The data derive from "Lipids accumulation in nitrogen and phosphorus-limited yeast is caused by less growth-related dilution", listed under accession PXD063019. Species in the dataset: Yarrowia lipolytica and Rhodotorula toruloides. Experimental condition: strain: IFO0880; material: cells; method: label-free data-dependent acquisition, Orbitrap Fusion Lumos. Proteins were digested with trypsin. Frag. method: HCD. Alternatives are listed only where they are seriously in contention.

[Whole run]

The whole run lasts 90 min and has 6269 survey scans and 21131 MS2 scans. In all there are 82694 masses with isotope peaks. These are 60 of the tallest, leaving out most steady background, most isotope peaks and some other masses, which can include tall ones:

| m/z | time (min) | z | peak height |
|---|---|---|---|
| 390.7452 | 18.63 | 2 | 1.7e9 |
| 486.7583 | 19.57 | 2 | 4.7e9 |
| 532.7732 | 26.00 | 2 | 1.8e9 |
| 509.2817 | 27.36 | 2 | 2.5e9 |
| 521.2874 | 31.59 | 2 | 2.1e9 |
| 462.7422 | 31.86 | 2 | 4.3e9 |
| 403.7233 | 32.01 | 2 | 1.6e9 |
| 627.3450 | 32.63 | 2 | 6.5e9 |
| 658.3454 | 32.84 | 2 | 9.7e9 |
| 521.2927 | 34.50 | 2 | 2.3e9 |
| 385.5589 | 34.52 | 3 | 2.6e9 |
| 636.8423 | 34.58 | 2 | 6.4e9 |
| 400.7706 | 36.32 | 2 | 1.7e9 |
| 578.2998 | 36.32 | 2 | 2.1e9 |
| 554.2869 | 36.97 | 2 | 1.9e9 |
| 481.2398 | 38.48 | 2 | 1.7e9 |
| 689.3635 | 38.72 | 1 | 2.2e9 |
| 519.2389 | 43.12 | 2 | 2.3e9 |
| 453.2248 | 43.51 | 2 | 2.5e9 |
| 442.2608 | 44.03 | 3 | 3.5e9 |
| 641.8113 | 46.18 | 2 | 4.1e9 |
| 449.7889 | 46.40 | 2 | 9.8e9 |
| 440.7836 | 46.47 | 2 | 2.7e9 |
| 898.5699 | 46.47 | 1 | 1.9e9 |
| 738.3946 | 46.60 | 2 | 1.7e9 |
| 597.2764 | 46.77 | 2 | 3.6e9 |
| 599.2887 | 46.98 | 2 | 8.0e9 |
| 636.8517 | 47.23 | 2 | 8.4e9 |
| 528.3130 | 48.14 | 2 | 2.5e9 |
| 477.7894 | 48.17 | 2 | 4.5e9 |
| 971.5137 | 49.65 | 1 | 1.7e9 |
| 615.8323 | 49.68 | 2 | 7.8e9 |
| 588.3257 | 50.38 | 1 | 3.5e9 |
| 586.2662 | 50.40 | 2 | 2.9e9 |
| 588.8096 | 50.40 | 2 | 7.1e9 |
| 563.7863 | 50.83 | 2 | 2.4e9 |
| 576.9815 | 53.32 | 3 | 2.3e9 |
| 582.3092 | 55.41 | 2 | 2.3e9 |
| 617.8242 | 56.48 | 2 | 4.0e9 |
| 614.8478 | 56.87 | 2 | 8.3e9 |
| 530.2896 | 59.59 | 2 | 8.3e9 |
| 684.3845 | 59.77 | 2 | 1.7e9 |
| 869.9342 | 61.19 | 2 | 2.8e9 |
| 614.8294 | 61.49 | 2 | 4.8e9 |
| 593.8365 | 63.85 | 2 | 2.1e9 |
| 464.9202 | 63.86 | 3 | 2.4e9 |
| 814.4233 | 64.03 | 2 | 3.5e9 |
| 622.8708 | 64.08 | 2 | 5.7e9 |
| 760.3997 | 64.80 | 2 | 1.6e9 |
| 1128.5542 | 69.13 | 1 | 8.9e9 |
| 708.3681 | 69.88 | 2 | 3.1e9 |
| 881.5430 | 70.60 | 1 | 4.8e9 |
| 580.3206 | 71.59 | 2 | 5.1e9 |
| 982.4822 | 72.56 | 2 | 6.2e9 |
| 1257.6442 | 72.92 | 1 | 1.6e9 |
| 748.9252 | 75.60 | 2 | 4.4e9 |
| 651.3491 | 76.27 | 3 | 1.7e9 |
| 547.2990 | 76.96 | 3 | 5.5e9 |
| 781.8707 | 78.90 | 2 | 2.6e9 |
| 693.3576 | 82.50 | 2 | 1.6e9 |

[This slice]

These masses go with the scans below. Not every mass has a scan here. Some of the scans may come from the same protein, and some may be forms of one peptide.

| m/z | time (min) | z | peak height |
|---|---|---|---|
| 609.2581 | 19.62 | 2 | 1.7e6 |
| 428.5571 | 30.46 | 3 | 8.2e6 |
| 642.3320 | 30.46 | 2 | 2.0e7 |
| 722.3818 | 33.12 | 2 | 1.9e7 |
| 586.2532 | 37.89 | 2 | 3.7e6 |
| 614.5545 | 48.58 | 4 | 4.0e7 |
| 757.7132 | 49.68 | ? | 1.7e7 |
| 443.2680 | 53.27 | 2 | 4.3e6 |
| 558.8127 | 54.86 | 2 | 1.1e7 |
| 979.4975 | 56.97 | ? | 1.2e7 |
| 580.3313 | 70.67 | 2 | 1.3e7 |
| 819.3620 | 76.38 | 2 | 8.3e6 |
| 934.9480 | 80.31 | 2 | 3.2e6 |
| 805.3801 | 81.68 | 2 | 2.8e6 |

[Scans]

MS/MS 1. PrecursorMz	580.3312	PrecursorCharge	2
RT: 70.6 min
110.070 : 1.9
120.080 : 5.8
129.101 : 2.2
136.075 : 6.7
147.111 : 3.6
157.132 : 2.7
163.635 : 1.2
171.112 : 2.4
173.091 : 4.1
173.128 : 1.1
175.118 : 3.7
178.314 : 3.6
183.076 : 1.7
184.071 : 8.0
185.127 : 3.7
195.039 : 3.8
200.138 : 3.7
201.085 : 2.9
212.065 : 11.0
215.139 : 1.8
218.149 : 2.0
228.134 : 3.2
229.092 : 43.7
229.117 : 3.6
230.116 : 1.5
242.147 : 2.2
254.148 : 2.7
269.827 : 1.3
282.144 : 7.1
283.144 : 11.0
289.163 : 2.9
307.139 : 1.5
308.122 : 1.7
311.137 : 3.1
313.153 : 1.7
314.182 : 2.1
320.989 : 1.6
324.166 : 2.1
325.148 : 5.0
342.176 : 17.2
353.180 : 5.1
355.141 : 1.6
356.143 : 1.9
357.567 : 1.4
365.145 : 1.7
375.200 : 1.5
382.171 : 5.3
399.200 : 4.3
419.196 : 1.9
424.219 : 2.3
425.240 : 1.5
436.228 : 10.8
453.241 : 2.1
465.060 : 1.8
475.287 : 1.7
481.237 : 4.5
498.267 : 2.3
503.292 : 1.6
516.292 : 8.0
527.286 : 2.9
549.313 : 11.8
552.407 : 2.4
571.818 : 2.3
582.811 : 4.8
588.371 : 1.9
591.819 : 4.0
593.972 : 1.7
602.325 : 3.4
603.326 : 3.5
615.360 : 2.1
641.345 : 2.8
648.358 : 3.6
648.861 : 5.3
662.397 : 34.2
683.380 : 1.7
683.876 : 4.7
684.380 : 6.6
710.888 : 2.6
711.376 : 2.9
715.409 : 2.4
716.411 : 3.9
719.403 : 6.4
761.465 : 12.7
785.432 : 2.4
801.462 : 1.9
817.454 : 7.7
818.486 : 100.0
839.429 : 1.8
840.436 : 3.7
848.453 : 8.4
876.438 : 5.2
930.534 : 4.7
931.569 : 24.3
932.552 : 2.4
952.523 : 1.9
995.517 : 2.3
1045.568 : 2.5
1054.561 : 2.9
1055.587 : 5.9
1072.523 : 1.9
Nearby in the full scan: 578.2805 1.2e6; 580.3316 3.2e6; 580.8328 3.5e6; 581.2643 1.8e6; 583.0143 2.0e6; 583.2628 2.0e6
Likeliest peptide: NNIGVLLFNR
Confidence: almost certain, 99%
Source protein: BY PROTMAP: gi|472580707|gb|EMS18485.1| Pol II transcription elongation factor [Rhodosporidium toruloides NP11] gi|647402933|emb|CDR49121.1| RHTO0S23e01068g1_1 [Rhodosporidium toruloides] (FGENESH: predicted gene_1.53, A0A0K3C6C1)
Peak assignments: imm F at 120.08 | internal-IG at 171.11 | y1 at 175.12 | internal-NI-CO at 200.14 | b2-NH3 at 212.07 | internal-NI at 228.13 | b2 at 229.09 | y2 at 289.16 | a3 at 314.18 | b3-H2O at 324.17 | b3-NH3 at 325.15 | b3 at 342.18 | internal-LFN at 375.20 | b4-NH3 at 382.17 | b4 at 399.20 | y3 at 436.23 | b5-NH3 at 481.24 | b5 at 498.27 | y4 at 549.31 | precursor-NH3++ at 571.82 | y5 at 662.40 | y6 at 761.47 | y7-NH3 at 801.46 | y7 at 818.49 | y8 at 931.57

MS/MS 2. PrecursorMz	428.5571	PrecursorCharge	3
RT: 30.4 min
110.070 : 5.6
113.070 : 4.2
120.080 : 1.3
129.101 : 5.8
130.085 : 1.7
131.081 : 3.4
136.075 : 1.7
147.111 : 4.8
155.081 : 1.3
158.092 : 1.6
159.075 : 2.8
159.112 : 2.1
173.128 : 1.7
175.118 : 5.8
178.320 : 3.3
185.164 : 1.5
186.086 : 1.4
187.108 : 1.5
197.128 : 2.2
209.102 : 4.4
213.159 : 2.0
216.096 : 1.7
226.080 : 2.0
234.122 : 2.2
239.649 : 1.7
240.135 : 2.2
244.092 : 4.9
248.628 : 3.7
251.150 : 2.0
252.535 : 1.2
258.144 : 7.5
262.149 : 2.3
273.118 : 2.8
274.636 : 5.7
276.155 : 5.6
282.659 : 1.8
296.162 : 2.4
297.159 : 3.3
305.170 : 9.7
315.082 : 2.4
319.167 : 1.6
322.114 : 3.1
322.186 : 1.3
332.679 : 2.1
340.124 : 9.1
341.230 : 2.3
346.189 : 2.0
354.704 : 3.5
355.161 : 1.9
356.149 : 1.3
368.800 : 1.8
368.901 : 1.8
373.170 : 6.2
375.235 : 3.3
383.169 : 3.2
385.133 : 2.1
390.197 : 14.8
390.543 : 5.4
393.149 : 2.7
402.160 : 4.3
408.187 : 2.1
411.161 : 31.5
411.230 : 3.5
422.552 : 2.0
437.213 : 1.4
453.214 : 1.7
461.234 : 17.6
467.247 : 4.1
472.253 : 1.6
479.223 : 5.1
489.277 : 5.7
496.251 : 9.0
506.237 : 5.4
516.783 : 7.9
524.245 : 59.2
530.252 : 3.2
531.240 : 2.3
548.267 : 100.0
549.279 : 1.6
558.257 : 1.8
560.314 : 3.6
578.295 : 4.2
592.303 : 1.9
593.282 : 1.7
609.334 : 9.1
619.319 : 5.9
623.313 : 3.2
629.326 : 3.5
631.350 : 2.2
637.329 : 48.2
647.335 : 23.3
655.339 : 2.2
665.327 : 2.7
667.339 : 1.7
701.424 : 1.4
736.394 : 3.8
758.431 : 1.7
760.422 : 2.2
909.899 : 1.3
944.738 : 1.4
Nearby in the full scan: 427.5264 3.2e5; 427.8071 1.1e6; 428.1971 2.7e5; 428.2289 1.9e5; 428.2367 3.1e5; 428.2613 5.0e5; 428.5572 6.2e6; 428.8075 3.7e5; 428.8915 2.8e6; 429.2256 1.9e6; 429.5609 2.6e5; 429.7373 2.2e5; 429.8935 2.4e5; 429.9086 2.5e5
Likeliest peptide: SDHALLVSANEK
Confidence: almost certain, 99%
Source protein: FGENESH: predicted gene_6.509 protein (FGENESH: predicted gene_6.509, A0A0K3CKI8)
Peak assignments: imm H at 110.07 | y1-H2O at 129.10 | y1-NH3 at 130.09 | internal-SA-CO at 131.08 | y1 at 147.11 | internal-AN-CO at 158.09 | internal-SA at 159.08 | internal-VS-CO at 159.11 | internal-LV-CO at 185.16 | internal-AN at 186.09 | internal-VS at 187.11 | internal-HA at 209.10 | internal-LV at 213.16 | internal-NE-CO at 216.10 | internal-NE-H2O at 226.08 | internal-NE at 244.09 | y2-H2O at 258.14 | internal-SAN at 273.12 | y5++ at 274.64 | y2 at 276.16 | b6++ at 319.17 | b3-H2O at 322.11 | internal-HAL at 322.19 | b3 at 340.12 | y3-NH3 at 373.17 | a4 at 383.17 | y3 at 390.20 | b4-H2O at 393.15 | internal-SANE at 402.16 | b4 at 411.16 | precursor-H2O+++ at 422.55 | internal-DHAL at 437.21 | y4 at 461.23 | a5 at 496.25 | b5-H2O at 506.24 | b5 at 524.25 | y5-H2O at 530.25 | y5-NH3 at 531.24 | y5 at 548.27 | a6 at 609.33 | b6-H2O at 619.32 | y6-H2O at 629.33 | b6 at 637.33 | y6 at 647.34 | b7 at 736.39 | y7 at 760.42

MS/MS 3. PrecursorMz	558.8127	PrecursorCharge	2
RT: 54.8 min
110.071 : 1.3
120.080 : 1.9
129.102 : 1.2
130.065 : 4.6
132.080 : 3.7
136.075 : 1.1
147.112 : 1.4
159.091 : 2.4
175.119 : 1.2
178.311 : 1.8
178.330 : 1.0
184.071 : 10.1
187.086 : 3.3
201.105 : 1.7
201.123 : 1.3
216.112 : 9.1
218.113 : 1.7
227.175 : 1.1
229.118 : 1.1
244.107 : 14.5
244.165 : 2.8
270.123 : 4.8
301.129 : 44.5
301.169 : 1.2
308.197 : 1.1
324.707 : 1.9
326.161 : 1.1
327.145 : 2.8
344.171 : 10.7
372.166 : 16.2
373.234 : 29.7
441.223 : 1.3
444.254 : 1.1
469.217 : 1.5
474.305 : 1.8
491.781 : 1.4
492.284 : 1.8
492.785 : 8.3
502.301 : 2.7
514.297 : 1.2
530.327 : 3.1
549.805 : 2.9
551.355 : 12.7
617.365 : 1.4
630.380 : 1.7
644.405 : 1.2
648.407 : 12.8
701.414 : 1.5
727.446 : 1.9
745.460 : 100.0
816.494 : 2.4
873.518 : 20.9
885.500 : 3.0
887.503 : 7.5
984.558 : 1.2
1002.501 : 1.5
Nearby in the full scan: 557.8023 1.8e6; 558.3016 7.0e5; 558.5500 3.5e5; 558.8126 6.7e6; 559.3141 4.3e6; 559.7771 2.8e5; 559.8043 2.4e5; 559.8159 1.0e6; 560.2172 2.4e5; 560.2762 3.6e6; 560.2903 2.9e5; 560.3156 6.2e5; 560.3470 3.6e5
Likeliest peptide: GWGAPPPPLPK
Confidence: almost certain, 99%
Source protein: FGENESH: predicted gene_6.509 protein (FGENESH: predicted gene_6.509, A0A0K3CKI8)
Peak assignments: y1-H2O at 129.10 | y1 at 147.11 | imm W at 159.09 | a2 at 216.11 | b2 at 244.11 | y2 at 244.17 | b3 at 301.13 | internal-PPL at 308.20 | y6++ at 324.71 | a4 at 344.17 | b4 at 372.17 | y7++ at 373.23 | a5 at 441.22 | b5 at 469.22 | internal-PPPPL at 502.30 | precursor-H2O++ at 549.81 | y5 at 551.36 | y6 at 648.41 | y7 at 745.46 | y8 at 816.49 | y9 at 873.52

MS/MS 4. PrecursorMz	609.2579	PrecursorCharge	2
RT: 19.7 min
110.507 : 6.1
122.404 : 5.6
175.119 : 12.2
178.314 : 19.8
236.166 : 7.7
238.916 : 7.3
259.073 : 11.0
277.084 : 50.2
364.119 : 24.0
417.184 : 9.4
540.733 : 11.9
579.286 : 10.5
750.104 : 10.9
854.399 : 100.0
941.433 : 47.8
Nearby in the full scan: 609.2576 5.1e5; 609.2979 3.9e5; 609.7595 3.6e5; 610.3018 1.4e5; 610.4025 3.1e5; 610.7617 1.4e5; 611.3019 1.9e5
Likeliest peptide: M(+15.99)ESPSSSSSFR
Confidence: highly likely, 90%
Source protein: a variant or close relative of FGENESH: predicted gene_6.509 protein (FGENESH: predicted gene_6.509, A0A0K3CKI8)
Peak assignments: y1 at 175.12 | b2-H2O at 259.07 | b2 at 277.08 | b3 at 364.12 | y8 at 854.40 | y9 at 941.43

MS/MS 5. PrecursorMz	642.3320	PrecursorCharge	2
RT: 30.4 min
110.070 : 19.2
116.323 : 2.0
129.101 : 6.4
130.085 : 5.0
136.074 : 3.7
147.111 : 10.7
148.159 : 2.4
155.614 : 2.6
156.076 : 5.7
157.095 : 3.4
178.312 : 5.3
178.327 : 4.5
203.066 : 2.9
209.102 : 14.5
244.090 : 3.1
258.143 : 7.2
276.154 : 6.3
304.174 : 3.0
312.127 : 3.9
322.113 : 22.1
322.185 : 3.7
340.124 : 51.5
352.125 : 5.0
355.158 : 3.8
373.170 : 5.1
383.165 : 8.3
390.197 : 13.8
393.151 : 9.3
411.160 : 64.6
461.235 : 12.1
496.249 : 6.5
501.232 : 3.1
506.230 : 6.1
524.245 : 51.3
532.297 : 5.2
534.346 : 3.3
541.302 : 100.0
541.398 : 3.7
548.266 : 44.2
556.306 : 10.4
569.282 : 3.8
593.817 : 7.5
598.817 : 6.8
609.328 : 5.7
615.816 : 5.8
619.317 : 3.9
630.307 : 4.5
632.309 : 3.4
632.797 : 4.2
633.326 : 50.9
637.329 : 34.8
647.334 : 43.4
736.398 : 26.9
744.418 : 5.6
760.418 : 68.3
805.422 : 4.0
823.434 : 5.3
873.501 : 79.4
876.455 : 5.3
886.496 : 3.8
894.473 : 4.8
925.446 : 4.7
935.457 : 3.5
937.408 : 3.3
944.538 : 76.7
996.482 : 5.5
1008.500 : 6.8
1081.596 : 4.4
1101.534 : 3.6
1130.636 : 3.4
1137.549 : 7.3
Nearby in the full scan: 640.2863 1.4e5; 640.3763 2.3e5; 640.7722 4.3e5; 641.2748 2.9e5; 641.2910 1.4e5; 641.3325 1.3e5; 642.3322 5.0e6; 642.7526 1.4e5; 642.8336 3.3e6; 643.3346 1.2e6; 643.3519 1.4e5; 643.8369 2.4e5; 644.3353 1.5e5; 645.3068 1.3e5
Same neutral mass as scan 2, in a different charge state and at about the same time. Shared peaks include scan 2's b7, y1, y2, y3, y4, y5, y6 and y7.
Likeliest peptide: SDHALLVSANEK
Confidence: almost certain, 99%
Source protein: FGENESH: predicted gene_6.509 protein (FGENESH: predicted gene_6.509, A0A0K3CKI8)
Peak assignments: imm H at 110.07 | y1-H2O at 129.10 | y1-NH3 at 130.09 | y1 at 147.11 | b2 at 203.07 | internal-HA at 209.10 | internal-NE at 244.09 | y2-H2O at 258.14 | y2 at 276.15 | a3 at 312.13 | b3-H2O at 322.11 | internal-HAL at 322.19 | b3 at 340.12 | y3-NH3 at 373.17 | a4 at 383.17 | y3 at 390.20 | b4-H2O at 393.15 | b4 at 411.16 | y4 at 461.24 | b10-NH3++ at 496.25 | b5-H2O at 506.23 | b5 at 524.25 | y10-H2O++ at 532.30 | y10++ at 541.30 | y5 at 548.27 | b11++ at 569.28 | y11++ at 598.82 | b6-H2O at 619.32 | y6-NH3 at 630.31 | precursor-H2O++ at 633.33 | b6 at 637.33 | y6 at 647.33 | b7 at 736.40 | y7 at 760.42 | b8-H2O at 805.42 | b8 at 823.43 | y8 at 873.50 | b9-H2O at 876.46 | b9 at 894.47 | y9 at 944.54 | b10 at 1008.50 | y10 at 1081.60 | b11 at 1137.55

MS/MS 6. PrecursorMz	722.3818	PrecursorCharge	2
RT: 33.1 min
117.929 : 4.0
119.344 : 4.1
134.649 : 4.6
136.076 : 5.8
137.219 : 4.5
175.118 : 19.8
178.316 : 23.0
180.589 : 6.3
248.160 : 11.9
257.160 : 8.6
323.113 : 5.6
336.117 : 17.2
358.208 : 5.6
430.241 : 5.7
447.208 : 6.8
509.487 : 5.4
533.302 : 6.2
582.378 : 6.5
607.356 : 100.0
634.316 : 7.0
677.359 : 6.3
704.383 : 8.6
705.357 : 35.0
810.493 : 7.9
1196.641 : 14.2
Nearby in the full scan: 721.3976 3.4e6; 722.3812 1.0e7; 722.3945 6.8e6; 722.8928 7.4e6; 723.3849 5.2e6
Likeliest peptide: no confident match

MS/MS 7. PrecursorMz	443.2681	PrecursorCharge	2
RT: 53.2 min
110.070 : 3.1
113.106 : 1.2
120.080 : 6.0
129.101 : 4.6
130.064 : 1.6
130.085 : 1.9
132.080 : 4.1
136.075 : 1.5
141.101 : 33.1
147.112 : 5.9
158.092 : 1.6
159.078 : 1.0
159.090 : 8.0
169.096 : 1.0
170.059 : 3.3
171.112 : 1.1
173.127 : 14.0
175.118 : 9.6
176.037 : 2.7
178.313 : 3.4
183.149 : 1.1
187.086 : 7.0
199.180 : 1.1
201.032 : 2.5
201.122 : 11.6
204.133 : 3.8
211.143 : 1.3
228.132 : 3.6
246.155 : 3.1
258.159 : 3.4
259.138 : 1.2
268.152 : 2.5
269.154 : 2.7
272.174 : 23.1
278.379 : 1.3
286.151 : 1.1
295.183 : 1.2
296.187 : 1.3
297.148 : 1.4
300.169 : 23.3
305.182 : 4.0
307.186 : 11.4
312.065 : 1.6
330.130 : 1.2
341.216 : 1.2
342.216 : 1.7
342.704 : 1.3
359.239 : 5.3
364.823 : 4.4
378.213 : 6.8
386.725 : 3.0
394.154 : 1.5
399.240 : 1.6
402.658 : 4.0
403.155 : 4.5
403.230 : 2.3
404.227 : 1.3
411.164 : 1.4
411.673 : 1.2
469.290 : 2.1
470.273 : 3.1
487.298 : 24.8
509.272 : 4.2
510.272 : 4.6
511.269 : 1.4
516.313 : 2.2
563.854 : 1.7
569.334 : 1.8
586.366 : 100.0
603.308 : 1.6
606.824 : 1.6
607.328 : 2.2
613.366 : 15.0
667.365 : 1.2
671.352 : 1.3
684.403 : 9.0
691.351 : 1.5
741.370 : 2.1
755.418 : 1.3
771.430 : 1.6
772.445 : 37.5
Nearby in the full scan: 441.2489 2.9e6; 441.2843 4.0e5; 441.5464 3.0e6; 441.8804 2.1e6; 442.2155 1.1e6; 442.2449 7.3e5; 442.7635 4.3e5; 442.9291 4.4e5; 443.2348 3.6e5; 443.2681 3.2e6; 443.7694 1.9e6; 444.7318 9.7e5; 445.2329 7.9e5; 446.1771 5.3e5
Likeliest peptide: IWVQIAR
Confidence: highly likely, 95%
Source protein: Chromatin-remodeling ATPase INO80 (FGENESH: predicted gene_5.318, A0A0K3CEC2)
Peak assignments: y1-NH3 at 158.09 | imm W at 159.09 | y1 at 175.12 | internal-VQ at 228.13 | y2 at 246.16 | a2 at 272.17 | b2 at 300.17 | internal-VQI at 341.22 | y3-NH3 at 342.22 | y3 at 359.24 | y6-NH3++ at 378.21 | y6++ at 386.73 | b3 at 399.24 | y4-H2O at 469.29 | y4-NH3 at 470.27 | y4 at 487.30 | b4-NH3 at 510.27 | y5-NH3 at 569.33 | y5 at 586.37 | y6-NH3 at 755.42 | y6 at 772.45

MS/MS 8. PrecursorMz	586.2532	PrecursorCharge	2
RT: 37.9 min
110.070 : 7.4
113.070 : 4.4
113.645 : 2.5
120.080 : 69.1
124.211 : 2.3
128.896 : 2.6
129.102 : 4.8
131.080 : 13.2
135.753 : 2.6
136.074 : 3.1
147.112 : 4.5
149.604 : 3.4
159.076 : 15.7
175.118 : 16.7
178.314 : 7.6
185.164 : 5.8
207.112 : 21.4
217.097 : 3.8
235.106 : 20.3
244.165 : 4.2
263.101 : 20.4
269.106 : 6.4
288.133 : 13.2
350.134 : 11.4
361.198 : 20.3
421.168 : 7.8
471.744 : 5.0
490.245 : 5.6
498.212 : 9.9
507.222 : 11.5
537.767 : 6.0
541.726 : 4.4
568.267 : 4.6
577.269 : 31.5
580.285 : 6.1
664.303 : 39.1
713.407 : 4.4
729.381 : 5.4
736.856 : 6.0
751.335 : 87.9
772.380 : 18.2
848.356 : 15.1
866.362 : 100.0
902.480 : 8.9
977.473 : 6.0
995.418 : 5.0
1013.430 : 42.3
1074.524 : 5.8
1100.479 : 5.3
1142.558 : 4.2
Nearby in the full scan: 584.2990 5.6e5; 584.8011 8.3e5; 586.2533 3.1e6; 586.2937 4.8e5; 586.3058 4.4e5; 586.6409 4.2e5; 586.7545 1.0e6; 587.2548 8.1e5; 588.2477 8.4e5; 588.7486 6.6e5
Likeliest peptide: ASFDSSSEWR
Confidence: almost certain, 99%
Source protein: Uncharacterized protein (FGENESH: predicted gene_6.117, A0A0K3CC87)
Peak assignments: imm F at 120.08 | a2 at 131.08 | b2 at 159.08 | y1 at 175.12 | internal-SF-CO at 207.11 | internal-SF-H2O at 217.10 | internal-SF at 235.11 | internal-FD at 263.10 | b3-H2O at 288.13 | internal-SFD at 350.13 | y2 at 361.20 | b4 at 421.17 | y3 at 490.25 | y8-H2O++ at 498.21 | y8++ at 507.22 | y9-H2O++ at 541.73 | y4 at 577.27 | y5 at 664.30 | y6 at 751.34 | y7-H2O at 848.36 | y7 at 866.36 | y8-H2O at 995.42 | y8 at 1013.43 | y9 at 1100.48

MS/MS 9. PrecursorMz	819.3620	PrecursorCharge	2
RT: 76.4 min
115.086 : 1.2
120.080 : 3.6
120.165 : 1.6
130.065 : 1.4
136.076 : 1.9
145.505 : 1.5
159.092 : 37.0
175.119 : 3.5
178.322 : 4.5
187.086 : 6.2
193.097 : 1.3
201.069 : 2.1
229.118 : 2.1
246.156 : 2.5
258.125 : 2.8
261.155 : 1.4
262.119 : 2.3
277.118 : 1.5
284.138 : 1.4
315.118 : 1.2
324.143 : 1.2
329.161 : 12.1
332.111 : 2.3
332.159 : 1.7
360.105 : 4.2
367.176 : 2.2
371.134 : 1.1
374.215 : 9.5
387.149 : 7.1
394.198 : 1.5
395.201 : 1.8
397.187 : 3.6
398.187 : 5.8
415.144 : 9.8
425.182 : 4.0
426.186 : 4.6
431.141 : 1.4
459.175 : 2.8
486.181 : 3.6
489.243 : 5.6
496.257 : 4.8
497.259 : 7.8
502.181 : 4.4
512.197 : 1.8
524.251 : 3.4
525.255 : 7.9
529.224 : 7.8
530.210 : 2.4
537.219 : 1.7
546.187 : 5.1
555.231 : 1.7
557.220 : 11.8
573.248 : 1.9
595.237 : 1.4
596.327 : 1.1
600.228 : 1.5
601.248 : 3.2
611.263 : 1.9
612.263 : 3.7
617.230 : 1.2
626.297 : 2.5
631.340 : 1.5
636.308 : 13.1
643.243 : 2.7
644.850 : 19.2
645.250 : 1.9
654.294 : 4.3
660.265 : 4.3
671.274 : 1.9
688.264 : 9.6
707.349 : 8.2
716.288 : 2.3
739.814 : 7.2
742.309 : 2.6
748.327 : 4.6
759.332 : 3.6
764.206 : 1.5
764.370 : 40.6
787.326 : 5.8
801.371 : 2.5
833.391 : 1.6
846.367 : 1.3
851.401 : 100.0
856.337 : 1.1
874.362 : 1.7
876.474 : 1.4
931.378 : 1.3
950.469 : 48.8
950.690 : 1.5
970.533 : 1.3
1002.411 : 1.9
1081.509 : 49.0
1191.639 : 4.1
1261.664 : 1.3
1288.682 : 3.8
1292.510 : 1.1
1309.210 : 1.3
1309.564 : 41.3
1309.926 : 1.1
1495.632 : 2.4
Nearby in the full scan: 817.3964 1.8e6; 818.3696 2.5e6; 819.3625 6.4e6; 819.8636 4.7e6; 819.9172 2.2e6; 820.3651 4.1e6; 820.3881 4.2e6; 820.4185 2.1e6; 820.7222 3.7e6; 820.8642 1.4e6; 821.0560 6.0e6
Likeliest peptide: AAWC(+125.05)MVSGAFDQAR
Confidence: almost certain, 99%
Source protein: BY PROTMAP: gi|472580707|gb|EMS18485.1| Pol II transcription elongation factor [Rhodosporidium toruloides NP11] gi|647402933|emb|CDR49121.1| RHTO0S23e01068g1_1 [Rhodosporidium toruloides] (FGENESH: predicted gene_1.53, A0A0K3C6C1)
Peak assignments: a2 at 115.09 | imm F at 120.08 | imm W at 159.09 | y1 at 175.12 | y2 at 246.16 | internal-AW at 258.13 | b3 at 329.16 | internal-C(+125.05)M-CO at 332.11 | internal-C(+125.05)M at 360.11 | y3 at 374.22 | internal-WC(+125.05)-CO at 387.15 | internal-WC(+125.05) at 415.14 | internal-C(+125.05)MV at 459.18 | internal-AWC(+125.05) at 486.18 | y4 at 489.24 | a4 at 529.22 | internal-WC(+125.05)M at 546.19 | b4 at 557.22 | y5 at 636.31 | internal-WC(+125.05)MV at 645.25 | a5 at 660.27 | b5 at 688.26 | y6 at 707.35 | y12-NH3++ at 739.81 | y12++ at 748.33 | a6 at 759.33 | y7 at 764.37 | b6 at 787.33 | y8-H2O at 833.39 | a7 at 846.37 | y8 at 851.40 | b7 at 874.36 | b8 at 931.38 | y9 at 950.47 | b9 at 1002.41 | y10 at 1081.51 | y11 at 1309.56 | y12 at 1495.63

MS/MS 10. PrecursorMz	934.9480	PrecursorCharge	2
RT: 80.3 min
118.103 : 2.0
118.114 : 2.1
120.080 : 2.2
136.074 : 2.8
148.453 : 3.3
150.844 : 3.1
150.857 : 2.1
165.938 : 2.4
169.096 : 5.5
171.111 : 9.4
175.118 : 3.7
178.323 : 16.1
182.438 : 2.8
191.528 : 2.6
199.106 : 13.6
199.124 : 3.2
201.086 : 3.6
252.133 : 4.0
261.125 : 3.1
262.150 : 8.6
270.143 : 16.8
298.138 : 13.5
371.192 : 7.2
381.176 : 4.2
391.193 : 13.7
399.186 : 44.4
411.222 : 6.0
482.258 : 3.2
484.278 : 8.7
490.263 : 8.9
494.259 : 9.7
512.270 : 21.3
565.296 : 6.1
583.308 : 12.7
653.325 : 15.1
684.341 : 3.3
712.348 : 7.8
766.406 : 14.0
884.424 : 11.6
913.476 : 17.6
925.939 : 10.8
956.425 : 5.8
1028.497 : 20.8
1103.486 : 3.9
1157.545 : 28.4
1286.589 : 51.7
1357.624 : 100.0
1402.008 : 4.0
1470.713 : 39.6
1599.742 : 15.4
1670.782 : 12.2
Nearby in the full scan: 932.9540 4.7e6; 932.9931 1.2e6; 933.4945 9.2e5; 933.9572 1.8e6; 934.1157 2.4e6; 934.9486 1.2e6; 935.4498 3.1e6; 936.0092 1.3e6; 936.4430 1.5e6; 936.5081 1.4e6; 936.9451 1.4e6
Likeliest peptide: TPAEIAEEDFLYVESR
Confidence: almost certain, 99%
Source protein: SWR1-complex protein 4 (FGENESH: predicted gene_9.314, A0A0K3CK87)
Peak assignments: imm F at 120.08 | imm Y at 136.07 | internal-PA at 169.10 | a2 at 171.11 | y1 at 175.12 | b2 at 199.11 | internal-AE at 201.09 | b3-H2O at 252.13 | y2 at 262.15 | b3 at 270.14 | internal-PAE at 298.14 | a4 at 371.19 | b4-H2O at 381.18 | y3 at 391.19 | b4 at 399.19 | internal-PAEI at 411.22 | internal-PAEIA at 482.26 | a5 at 484.28 | y4 at 490.26 | b5-H2O at 494.26 | b5 at 512.27 | b6-H2O at 565.30 | b6 at 583.31 | y5 at 653.33 | b7 at 712.35 | y6 at 766.41 | y15++ at 884.42 | y7 at 913.48 | precursor-H2O++ at 925.94 | b9 at 956.43 | y8 at 1028.50 | b10 at 1103.49 | y9 at 1157.55 | y10 at 1286.59 | y11 at 1357.62 | y12 at 1470.71 | y13 at 1599.74 | y14 at 1670.78

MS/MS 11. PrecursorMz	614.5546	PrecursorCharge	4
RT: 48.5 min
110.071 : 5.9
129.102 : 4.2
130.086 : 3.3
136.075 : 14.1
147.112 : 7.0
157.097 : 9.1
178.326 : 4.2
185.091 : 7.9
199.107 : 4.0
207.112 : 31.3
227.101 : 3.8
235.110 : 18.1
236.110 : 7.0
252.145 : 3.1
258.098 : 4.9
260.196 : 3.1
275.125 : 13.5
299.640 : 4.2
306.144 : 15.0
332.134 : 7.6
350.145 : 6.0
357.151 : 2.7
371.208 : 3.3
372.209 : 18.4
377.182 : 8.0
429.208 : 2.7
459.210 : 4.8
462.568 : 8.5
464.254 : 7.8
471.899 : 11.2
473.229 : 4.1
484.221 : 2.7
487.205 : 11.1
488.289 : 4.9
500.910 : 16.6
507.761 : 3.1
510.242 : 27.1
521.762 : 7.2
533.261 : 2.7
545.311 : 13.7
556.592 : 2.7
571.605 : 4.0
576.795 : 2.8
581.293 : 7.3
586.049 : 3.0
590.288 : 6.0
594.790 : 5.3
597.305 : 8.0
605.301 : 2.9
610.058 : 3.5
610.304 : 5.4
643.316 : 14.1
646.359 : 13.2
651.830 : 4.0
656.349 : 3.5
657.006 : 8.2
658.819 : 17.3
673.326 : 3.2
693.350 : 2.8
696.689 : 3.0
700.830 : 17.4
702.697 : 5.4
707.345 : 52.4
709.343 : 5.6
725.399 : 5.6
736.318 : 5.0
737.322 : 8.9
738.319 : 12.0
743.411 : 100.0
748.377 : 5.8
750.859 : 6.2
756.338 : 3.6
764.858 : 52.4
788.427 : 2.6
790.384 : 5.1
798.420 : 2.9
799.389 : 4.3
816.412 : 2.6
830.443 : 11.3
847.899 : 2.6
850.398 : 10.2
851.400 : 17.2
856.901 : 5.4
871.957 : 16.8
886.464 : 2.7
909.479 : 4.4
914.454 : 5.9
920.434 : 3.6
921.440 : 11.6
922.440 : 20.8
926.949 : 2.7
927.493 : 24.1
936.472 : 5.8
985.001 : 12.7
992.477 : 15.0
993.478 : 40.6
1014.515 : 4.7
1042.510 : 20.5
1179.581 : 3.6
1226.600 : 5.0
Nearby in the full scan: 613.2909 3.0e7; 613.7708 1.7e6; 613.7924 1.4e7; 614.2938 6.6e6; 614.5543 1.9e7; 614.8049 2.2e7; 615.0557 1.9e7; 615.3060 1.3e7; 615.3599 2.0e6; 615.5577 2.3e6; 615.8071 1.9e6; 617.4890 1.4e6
Likeliest peptide: DPHHPEFVRPGMQPSPTGPMLK
Confidence: almost certain, 99%
Source protein: BY PROTMAP: gi|472580707|gb|EMS18485.1| Pol II transcription elongation factor [Rhodosporidium toruloides NP11] gi|647402933|emb|CDR49121.1| RHTO0S23e01068g1_1 [Rhodosporidium toruloides] (FGENESH: predicted gene_1.53, A0A0K3C6C1)
Peak assignments: imm H at 110.07 | y1-H2O at 129.10 | y1-NH3 at 130.09 | y1 at 147.11 | a2 at 185.09 | internal-PT at 199.11 | internal-PE at 227.10 | y2 at 260.20 | internal-HH at 275.13 | b3-H2O at 332.13 | b3 at 350.15 | b6++ at 357.15 | y7++ at 372.21 | a4 at 459.21 | y9++ at 464.25 | internal-PTGPM at 484.22 | b4 at 487.21 | y4 at 488.29 | b13+++ at 510.24 | y5 at 545.31 | b15+++ at 571.61 | internal-PTGPML at 597.31 | precursor-H2O++++ at 610.06 | precursor-NH3++++ at 610.30 | y6 at 646.36 | y18+++ at 657.01 | b12++ at 700.83 | y19+++ at 702.70 | y7-H2O at 725.40 | y7 at 743.41 | y20+++ at 748.38 | b13-NH3++ at 756.34 | b13++ at 764.86 | y15++ at 798.42 | y8 at 830.44 | b15-H2O++ at 847.90 | b15++ at 856.90 | y16++ at 871.96 | y9-H2O at 909.48 | y9 at 927.49 | y17++ at 936.47 | y18++ at 985.00 | y12-NH3 at 1226.60
Probable second peptide in the scan: AYAAIEEAMEK/2 at m/z 613.29, with b2 at 235.11 | b3 at 306.14 | b4 at 377.18 | y6 at 736.32 | y8 at 920.43

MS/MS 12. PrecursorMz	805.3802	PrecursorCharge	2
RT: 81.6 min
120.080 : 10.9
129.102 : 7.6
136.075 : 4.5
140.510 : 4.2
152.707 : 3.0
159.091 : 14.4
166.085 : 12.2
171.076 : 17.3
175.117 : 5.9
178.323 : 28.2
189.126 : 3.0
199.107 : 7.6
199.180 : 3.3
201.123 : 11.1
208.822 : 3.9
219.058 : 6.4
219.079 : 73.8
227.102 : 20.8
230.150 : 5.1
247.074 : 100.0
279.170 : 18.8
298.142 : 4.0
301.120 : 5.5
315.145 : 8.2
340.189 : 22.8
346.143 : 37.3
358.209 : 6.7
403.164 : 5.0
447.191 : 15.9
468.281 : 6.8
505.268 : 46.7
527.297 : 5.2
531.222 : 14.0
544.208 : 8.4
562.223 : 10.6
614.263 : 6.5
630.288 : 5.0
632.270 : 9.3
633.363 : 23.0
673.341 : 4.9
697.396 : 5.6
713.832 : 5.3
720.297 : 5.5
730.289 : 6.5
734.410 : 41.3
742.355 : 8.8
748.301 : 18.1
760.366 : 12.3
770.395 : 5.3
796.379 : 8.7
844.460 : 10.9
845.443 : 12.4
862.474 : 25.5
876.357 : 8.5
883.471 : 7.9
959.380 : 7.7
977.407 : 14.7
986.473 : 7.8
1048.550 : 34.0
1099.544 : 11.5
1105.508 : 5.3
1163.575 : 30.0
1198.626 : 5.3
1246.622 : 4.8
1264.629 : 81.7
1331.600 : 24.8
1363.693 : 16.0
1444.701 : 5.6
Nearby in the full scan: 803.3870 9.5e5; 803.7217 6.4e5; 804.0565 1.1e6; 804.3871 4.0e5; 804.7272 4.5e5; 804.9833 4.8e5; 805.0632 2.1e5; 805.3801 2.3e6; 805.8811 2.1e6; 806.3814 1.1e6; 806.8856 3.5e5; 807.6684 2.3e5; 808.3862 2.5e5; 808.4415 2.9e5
Likeliest peptide: DMVTDWQTKPELF
Confidence: almost certain, 99%
Source protein: Chromatin-remodeling ATPase INO80 (FGENESH: predicted gene_5.318, A0A0K3CEC2)
Peak assignments: imm F at 120.08 | imm W at 159.09 | y1 at 166.09 | internal-PE-CO at 199.11 | internal-VT at 201.12 | a2 at 219.08 | internal-PE at 227.10 | internal-TK at 230.15 | b2 at 247.07 | y2 at 279.17 | internal-WQ at 315.15 | internal-PEL at 340.19 | b3 at 346.14 | internal-QTK at 358.21 | internal-TDW at 403.16 | b4 at 447.19 | internal-KPEL at 468.28 | y4 at 505.27 | internal-TDWQ at 531.22 | b5-H2O at 544.21 | b5 at 562.22 | y5 at 633.36 | y11-H2O++ at 673.34 | b12-H2O++ at 713.83 | b6-H2O at 730.29 | y6 at 734.41 | b6 at 748.30 | precursor-H2O++ at 796.38 | y7-H2O at 844.46 | y7-NH3 at 845.44 | y7 at 862.47 | b7 at 876.36 | b8-H2O at 959.38 | b8 at 977.41 | y8 at 1048.55 | b9 at 1105.51 | y9 at 1163.58 | y10-H2O at 1246.62 | y10 at 1264.63 | b11 at 1331.60 | y11 at 1363.69 | b12 at 1444.70

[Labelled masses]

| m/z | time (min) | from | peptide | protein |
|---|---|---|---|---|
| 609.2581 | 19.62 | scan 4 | M(+15.99)ESPSSSSSFR | a variant or close relative of FGENESH: predicted gene_6.509 protein (A0A0K3CKI8) |
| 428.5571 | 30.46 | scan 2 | SDHALLVSANEK | FGENESH: predicted gene_6.509 protein (A0A0K3CKI8) |
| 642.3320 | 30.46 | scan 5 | SDHALLVSANEK | FGENESH: predicted gene_6.509 protein (A0A0K3CKI8) |
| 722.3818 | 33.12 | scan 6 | unknown | - |
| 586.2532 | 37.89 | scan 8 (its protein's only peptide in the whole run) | ASFDSSSEWR | Uncharacterized protein (A0A0K3CC87) (rests on one peptide) |
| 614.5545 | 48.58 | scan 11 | DPHHPEFVRPGMQPSPTGPMLK | BY PROTMAP: gi|472580707|gb|EMS18485.1| Pol II transcription elongation factor [Rhodosporidium toruloides NP11] gi|647402933|emb|CDR49121.1| RHTO0S23e01068g1_1 [Rhodosporidium toruloides] (A0A0K3C6C1) |
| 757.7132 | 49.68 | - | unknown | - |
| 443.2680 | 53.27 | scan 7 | IWVQIAR | Chromatin-remodeling ATPase INO80 (A0A0K3CEC2) |
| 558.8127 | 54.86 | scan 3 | GWGAPPPPLPK | FGENESH: predicted gene_6.509 protein (A0A0K3CKI8) |
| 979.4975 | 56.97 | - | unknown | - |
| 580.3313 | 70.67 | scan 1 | NNIGVLLFNR | BY PROTMAP: gi|472580707|gb|EMS18485.1| Pol II transcription elongation factor [Rhodosporidium toruloides NP11] gi|647402933|emb|CDR49121.1| RHTO0S23e01068g1_1 [Rhodosporidium toruloides] (A0A0K3C6C1) |
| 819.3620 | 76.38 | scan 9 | AAWC(+125.05)MVSGAFDQAR | BY PROTMAP: gi|472580707|gb|EMS18485.1| Pol II transcription elongation factor [Rhodosporidium toruloides NP11] gi|647402933|emb|CDR49121.1| RHTO0S23e01068g1_1 [Rhodosporidium toruloides] (A0A0K3C6C1) |
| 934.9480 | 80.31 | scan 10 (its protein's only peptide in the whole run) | TPAEIAEEDFLYVESR | SWR1-complex protein 4 (A0A0K3CK87) (rests on one peptide) |
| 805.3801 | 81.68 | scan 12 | DMVTDWQTKPELF | Chromatin-remodeling ATPase INO80 (A0A0K3CEC2) |

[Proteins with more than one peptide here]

- Scans 1, 9 and 11: 3 peptides of BY PROTMAP: gi|472580707|gb|EMS18485.1| Pol II transcription elongation factor [Rhodosporidium toruloides NP11] gi|647402933|emb|CDR49121.1| RHTO0S23e01068g1_1 [Rhodosporidium toruloides] (FGENESH: predicted gene_1.53, A0A0K3C6C1). These scans cover residues 145-166, 195-208 and 598-607 of its 1222 residues.
- Scans 2, 3, 4 and 5: 3 peptides of FGENESH: predicted gene_6.509 protein (FGENESH: predicted gene_6.509, A0A0K3CKI8) or of its close relatives.
- Scans 7 and 12: 2 peptides of Chromatin-remodeling ATPase INO80 (FGENESH: predicted gene_5.318, A0A0K3CEC2). These scans cover residues 434-440 and 1320-1332 of its 1591 residues.